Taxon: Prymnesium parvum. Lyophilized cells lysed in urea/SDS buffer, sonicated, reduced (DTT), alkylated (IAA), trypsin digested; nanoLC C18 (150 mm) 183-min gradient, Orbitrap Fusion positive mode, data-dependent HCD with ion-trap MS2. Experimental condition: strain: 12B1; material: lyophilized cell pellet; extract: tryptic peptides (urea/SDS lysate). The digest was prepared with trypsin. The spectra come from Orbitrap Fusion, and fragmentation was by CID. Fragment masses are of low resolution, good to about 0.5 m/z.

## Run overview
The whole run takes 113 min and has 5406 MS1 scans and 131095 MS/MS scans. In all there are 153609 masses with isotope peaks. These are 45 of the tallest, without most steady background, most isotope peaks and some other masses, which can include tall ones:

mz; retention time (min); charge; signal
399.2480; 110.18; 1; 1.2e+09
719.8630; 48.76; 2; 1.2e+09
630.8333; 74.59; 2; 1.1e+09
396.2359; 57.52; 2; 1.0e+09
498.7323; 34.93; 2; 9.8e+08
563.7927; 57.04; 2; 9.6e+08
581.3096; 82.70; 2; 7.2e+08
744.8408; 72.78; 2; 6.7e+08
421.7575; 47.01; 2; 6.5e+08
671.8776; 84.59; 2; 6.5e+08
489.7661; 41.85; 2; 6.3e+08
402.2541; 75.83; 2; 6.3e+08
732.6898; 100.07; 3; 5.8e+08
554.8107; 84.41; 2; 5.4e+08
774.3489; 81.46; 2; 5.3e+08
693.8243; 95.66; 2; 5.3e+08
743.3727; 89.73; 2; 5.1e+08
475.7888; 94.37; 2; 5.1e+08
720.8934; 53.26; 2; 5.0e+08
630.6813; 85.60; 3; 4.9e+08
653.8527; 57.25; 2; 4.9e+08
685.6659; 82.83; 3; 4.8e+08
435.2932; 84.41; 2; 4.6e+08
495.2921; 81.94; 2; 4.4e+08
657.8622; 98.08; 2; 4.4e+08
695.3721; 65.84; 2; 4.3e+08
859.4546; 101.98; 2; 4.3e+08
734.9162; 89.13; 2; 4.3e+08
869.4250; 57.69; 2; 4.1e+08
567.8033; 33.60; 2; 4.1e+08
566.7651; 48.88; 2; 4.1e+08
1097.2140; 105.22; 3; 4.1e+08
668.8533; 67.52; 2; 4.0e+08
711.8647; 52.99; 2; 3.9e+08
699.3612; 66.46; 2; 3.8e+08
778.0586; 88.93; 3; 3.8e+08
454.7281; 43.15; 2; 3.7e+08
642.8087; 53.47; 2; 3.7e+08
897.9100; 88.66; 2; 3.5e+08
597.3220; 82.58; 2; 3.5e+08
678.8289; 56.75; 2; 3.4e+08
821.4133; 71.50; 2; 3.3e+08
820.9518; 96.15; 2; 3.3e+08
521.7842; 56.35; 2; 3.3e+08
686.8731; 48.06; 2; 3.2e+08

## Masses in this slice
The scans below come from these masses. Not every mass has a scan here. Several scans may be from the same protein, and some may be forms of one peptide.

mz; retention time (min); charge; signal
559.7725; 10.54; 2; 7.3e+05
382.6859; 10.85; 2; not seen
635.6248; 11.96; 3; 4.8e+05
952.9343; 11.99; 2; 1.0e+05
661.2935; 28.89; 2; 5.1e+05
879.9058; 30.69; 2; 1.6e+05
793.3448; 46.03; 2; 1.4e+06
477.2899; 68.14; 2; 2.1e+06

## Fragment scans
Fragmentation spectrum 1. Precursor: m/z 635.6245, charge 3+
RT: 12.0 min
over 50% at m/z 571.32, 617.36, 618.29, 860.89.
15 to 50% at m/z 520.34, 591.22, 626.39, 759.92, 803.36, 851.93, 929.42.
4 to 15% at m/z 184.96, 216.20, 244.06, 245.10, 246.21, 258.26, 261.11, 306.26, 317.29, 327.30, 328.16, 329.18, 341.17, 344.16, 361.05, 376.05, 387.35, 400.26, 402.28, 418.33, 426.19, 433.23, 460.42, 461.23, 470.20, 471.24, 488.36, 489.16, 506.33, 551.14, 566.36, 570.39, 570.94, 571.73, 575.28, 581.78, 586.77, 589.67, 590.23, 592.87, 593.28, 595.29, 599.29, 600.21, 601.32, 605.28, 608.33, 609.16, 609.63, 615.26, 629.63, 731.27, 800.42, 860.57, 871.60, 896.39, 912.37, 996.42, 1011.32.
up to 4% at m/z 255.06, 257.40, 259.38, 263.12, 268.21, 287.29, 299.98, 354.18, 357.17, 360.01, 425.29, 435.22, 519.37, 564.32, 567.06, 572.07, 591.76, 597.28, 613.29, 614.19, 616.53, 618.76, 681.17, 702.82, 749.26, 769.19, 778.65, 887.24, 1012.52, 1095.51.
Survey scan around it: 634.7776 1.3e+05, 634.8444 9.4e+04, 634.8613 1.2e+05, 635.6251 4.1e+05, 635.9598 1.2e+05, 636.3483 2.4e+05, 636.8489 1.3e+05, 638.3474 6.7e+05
Assigned peaks: 261.11 is y2 | 461.23 is y4 | 575.28 is y5 | 759.92 is y15²⁺ | 803.36 is y16²⁺ | 860.89 is y17²⁺ | 244.06 is y2-NH3 | 851.93 is y17-H2O²⁺
Likeliest peptide: LADSGGNTGDRGQTNAENK
Conf.: 99%
Source protein: Uncharacterized protein (AB1Y20_015925, A0AB34JY43)

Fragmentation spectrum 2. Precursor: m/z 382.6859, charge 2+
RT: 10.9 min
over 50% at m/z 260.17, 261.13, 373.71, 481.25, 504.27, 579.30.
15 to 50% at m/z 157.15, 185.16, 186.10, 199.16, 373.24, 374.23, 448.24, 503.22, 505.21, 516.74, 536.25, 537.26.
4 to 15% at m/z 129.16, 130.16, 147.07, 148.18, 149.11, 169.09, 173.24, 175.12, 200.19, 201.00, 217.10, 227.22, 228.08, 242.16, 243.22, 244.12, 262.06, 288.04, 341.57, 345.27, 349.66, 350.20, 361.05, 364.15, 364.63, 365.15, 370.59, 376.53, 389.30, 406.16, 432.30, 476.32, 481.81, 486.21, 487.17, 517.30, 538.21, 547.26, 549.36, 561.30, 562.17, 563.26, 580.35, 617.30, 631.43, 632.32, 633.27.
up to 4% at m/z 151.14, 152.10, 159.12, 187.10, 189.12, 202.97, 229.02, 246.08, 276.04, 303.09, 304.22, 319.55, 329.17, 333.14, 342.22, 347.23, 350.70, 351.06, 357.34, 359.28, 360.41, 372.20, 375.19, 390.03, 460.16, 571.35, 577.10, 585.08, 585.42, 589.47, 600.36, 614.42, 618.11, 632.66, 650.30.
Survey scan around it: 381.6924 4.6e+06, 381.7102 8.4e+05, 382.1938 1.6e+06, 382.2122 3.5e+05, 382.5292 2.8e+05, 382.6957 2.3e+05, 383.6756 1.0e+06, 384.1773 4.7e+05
Assigned peaks: none
Likeliest peptide: no confident match

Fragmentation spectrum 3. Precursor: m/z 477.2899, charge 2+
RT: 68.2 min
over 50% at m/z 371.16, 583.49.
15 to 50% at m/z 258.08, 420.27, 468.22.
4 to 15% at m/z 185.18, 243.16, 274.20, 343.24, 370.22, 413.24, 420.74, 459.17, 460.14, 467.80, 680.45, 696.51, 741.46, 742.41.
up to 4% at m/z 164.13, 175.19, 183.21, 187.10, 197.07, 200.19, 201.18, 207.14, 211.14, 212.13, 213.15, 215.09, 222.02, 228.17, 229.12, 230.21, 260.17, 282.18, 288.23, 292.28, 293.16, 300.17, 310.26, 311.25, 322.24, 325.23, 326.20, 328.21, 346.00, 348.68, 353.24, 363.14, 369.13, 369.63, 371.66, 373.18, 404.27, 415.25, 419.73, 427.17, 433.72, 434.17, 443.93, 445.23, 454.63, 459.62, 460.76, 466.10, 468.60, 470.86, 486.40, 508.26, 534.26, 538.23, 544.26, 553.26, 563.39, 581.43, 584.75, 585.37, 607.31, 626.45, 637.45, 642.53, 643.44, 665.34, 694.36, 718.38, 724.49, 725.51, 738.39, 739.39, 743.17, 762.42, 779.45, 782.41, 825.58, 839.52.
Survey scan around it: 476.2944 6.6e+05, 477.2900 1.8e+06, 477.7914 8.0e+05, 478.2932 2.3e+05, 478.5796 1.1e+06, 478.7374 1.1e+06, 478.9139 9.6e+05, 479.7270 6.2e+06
Assigned peaks: 175.19 is y1 | 274.20 is y2 | 373.18 is y3 | 583.49 is y5 | 292.28 is y5²⁺ | 696.51 is y6 | 825.58 is y7 | 413.24 is y7²⁺ | 258.08 is b3 | 371.16 is b4 | 468.22 is b5 | 581.43 is b6 | 680.45 is b7 | 779.45 is b8 | 343.24 is a4
Likeliest peptide: AGELPLVVR
Conf.: 99%
Source protein: Uncharacterized protein (AB1Y20_015925, A0AB34JY43)

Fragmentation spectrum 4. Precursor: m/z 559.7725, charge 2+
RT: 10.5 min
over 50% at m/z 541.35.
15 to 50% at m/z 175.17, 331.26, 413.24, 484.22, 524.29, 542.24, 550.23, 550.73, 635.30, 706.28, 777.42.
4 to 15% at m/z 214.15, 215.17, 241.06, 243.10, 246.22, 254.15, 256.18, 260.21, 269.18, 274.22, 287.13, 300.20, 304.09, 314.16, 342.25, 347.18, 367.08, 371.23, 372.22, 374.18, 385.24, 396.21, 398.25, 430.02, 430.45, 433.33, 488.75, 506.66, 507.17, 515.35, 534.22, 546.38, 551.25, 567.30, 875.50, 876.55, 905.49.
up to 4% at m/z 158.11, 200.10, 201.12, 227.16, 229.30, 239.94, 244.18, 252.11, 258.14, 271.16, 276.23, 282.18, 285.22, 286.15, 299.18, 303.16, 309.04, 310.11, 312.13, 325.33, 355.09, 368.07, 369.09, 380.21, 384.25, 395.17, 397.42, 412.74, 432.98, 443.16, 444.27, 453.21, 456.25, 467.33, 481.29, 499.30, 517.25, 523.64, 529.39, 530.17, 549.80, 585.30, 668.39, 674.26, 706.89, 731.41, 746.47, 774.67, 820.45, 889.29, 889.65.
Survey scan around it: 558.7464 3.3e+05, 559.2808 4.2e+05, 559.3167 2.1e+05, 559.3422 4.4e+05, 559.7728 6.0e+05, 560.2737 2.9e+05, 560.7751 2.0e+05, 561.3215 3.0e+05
Assigned peaks: 175.17 is y1 | 304.09 is y2 | 534.22 is y4 | 635.30 is y5 | 706.28 is y6 | 777.42 is y7 | 905.49 is y8 | 488.75 is y9²⁺ | 524.29 is y10²⁺ | 214.15 is b3 | 342.25 is b4 | 413.24 is b5 | 484.22 is b6 | 585.30 is b7 | 158.11 is y1-NH3 | 287.13 is y2-NH3 | 517.25 is y4-NH3 | 515.35 is y10-H2O²⁺ | 396.21 is b5-NH3 | 567.30 is b7-H2O | 668.39 is b8-H2O | 314.16 is a4 | 385.24 is a5 | 550.73 is precursor-H2O²⁺
Likeliest peptide: AAAQAATTEER
Conf.: 99%
Source protein: Uncharacterized protein (AB1Y20_010725, A0AB34IRL3)

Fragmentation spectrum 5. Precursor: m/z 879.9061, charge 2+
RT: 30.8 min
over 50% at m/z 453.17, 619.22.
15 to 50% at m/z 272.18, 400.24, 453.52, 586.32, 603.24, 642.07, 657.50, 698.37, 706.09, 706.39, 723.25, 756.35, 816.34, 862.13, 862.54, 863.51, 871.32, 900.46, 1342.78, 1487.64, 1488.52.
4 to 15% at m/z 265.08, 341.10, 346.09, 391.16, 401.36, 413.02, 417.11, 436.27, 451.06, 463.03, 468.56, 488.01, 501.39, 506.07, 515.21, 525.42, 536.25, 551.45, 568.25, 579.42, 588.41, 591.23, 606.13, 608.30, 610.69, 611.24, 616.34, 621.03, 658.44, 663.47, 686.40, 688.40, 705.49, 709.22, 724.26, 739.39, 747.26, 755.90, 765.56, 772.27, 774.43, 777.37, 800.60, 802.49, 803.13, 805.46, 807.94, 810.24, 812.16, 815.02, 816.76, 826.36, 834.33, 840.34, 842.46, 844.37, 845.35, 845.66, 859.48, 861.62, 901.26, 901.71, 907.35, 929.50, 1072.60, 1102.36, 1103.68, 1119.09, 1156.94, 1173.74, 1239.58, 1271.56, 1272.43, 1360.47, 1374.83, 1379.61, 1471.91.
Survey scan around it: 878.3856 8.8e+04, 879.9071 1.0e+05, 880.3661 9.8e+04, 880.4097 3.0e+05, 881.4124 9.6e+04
Assigned peaks: 272.18 is y2 | 400.24 is y3 | 586.32 is y5 | 657.50 is y6 | 772.27 is y7 | 900.46 is y8 | 1271.56 is y11 | 1342.78 is y12 | 755.90 is y14²⁺ | 346.09 is b3 | 417.11 is b4 | 603.24 is b6 | 859.48 is b8 | 1102.36 is b10 | 1487.64 is b14 | 842.46 is b8-NH3 | 401.36 is y3 13C | 658.44 is y6 13C | 901.26 is y8 13C | 1272.43 is y11 13C | 1488.52 is b14 13C
Likeliest peptide: [-17.0265]-QHPAADQQQDASVQPR
Conf.: 99%
Source protein: Homeobox domain-containing protein (AB1Y20_021019, A0AB34JJ69)

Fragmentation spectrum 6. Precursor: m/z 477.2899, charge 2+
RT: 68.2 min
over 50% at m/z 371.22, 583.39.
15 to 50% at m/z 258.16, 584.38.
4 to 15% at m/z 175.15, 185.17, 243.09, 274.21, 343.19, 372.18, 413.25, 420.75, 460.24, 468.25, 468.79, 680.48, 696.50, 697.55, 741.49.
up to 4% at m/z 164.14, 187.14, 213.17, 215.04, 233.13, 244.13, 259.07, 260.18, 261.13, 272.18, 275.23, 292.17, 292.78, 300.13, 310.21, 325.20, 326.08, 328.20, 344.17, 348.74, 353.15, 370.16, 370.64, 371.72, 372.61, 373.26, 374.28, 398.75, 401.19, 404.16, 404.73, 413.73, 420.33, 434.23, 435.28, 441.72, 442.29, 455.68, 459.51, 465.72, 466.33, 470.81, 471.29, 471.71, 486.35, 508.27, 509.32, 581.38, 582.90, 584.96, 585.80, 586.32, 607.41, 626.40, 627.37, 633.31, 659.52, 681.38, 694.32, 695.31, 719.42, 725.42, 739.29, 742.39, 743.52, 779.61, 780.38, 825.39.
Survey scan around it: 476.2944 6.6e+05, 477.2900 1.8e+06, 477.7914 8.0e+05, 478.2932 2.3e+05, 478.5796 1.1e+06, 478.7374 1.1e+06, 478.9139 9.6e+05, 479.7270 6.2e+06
Same precursor as scan 3 and at about the same time. Recurring here: scan 3's b5, b7, y1, y2, y3, y5, y6 and y7²⁺.
Assigned peaks: 175.15 is y1 | 274.21 is y2 | 373.26 is y3 | 583.39 is y5 | 696.50 is y6 | 413.25 is y7²⁺ | 258.16 is b3 | 371.22 is b4 | 468.25 is b5 | 680.48 is b7 | 353.15 is b4-H2O | 343.19 is a4 | 584.38 is y5 13C | 681.38 is b7 13C | 697.55 is y6 13C
Likeliest peptide: AGELPLVVR
Conf.: 99%
Source protein: Uncharacterized protein (AB1Y20_015925, A0AB34JY43)

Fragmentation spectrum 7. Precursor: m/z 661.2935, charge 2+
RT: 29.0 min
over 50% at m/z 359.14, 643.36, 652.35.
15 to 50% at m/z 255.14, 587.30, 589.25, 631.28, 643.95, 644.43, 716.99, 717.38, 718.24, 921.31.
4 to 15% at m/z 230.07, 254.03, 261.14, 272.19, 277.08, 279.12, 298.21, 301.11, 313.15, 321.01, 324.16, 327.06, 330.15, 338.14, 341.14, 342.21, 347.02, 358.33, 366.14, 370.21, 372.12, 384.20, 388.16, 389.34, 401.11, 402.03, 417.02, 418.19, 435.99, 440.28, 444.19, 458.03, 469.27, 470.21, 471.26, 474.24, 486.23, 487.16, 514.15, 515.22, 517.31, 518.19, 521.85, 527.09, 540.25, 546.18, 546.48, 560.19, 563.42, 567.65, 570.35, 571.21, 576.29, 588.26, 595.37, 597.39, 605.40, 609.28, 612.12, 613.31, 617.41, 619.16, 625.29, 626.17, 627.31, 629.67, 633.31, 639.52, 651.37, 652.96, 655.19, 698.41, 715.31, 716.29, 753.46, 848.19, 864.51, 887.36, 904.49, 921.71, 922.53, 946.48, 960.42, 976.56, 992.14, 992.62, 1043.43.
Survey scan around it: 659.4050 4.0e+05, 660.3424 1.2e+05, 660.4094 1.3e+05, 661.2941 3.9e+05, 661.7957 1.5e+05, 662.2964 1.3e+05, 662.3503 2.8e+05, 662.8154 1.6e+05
Assigned peaks: 474.24 is y5 | 589.25 is y6 | 717.38 is y8 | 359.14 is y8²⁺ | 864.51 is y9 | 921.31 is y10 | 330.15 is b4 | 401.11 is b5 | 605.40 is b7 | 848.19 is b10 | 976.56 is b12 | 313.15 is b4-NH3 | 384.20 is b5-NH3 | 440.28 is b6-H2O | 587.30 is b7-H2O | 715.31 is b9-H2O | 716.29 is b9-NH3 | 887.36 is b11-H2O | 652.35 is precursor-H2O²⁺ | 718.24 is y8 13C
Likeliest peptide: GNGTAGFGAN[+0.9840]GANGR
Conf.: 95%
Source protein: Uncharacterized protein (AB1Y20_015925, A0AB34JY43)

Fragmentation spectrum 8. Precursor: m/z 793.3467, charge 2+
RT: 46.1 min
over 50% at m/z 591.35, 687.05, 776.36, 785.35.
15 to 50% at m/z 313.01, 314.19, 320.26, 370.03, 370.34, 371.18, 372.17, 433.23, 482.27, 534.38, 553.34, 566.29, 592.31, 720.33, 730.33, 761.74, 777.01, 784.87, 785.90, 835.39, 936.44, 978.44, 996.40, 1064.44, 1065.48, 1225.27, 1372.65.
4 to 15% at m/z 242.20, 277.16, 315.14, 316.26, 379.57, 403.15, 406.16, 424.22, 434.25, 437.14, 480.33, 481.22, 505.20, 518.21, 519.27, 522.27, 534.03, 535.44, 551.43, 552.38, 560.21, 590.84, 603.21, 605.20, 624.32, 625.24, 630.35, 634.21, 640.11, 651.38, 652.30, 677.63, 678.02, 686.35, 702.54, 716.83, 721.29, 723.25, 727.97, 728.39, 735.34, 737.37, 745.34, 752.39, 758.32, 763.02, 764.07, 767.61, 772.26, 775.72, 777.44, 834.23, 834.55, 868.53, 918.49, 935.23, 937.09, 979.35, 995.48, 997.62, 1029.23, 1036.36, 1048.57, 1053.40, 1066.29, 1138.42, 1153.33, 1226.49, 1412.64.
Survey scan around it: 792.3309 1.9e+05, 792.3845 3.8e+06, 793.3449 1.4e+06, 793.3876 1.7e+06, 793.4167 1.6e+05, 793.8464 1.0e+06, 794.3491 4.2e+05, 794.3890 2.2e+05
Assigned peaks: 433.23 is y4 | 534.38 is y5 | 591.35 is y6 | 720.33 is y7 | 1064.44 is y10 | 686.35 is y12²⁺ | 522.27 is b4 | 651.38 is b5 | 752.39 is b6 | 995.48 is b8 | 918.49 is y9-NH3 | 505.20 is b4-NH3 | 735.34 is b6-NH3 | 978.44 is b8-NH3 | 434.25 is y4 13C | 979.35 is b8-NH3 13C
Likeliest peptide: ITFC[+57.0215]ETNEGTNSGR
Conf.: 99%
Source protein: Uncharacterized protein (AB1Y20_015925, A0AB34JY43)

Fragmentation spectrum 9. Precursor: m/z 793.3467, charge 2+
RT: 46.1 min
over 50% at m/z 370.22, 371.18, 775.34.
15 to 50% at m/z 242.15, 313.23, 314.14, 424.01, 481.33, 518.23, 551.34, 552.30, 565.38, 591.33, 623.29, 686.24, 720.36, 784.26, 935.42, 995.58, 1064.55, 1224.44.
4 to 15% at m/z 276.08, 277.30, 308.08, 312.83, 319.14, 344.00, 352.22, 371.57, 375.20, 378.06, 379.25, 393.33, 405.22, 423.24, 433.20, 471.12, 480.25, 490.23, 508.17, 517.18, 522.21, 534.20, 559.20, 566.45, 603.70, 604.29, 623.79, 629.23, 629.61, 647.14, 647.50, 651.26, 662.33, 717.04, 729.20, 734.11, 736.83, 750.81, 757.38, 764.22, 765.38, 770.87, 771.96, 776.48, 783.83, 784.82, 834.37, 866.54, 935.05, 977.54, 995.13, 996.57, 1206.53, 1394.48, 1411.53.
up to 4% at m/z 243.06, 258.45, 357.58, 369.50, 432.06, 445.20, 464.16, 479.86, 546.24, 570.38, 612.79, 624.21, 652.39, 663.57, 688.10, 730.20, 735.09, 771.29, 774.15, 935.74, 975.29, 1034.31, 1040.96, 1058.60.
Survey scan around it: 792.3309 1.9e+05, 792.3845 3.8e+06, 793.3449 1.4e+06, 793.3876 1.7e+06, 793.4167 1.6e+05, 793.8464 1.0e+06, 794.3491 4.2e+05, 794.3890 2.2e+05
Same precursor as scan 8 and at about the same time. Shared peaks include that scan's b5, b8, y4, y5, y6, y7, y10 and y12²⁺.
Assigned peaks: 319.14 is y3 | 433.20 is y4 | 534.20 is y5 | 591.33 is y6 | 720.36 is y7 | 834.37 is y8 | 935.42 is y9 | 1064.55 is y10 | 1224.44 is y11 | 612.79 is y11²⁺ | 686.24 is y12²⁺ | 736.83 is y13²⁺ | 522.21 is b4 | 651.26 is b5 | 866.54 is b7 | 995.58 is b8 | 1411.53 is b13 | 517.18 is y5-NH3 | 1206.53 is y11-H2O | 623.29 is a5 | 784.26 is precursor-H2O²⁺ | 652.39 is b5 13C | 996.57 is b8 13C
Likeliest peptide: ITFC[+57.0215]ETNEGTNSGR
Conf.: 99%
Source protein: Uncharacterized protein (AB1Y20_015925, A0AB34JY43)

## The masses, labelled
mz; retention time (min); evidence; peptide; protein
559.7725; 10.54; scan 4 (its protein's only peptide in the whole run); AAAQAATTEER; Uncharacterized protein (A0AB34IRL3) (rests on one peptide)
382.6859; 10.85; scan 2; unlabelled; -
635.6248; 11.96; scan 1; LADSGGNTGDRGQTNAENK; Uncharacterized protein (A0AB34JY43)
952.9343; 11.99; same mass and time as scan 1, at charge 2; LADSGGNTGDRGQTNAENK; Uncharacterized protein (A0AB34JY43)
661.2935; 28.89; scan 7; GNGTAGFGAN[+0.9840]GANGR; Uncharacterized protein (A0AB34JY43)
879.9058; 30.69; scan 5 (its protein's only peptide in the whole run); [-17.0265]-QHPAADQQQDASVQPR; Homeobox domain-containing protein (A0AB34JJ69) (rests on one peptide)
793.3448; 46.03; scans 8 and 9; ITFC[+57.0215]ETNEGTNSGR; Uncharacterized protein (A0AB34JY43)
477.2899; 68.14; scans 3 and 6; AGELPLVVR; Uncharacterized protein (A0AB34JY43)

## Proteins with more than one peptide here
- Scans 1, 3, 6, 7, 8 and 9: 4 peptides of Uncharacterized protein (AB1Y20_015925, A0AB34JY43). These scans cover residues 87-105, 174-182, 192-206 and 481-494 of its 534 residues.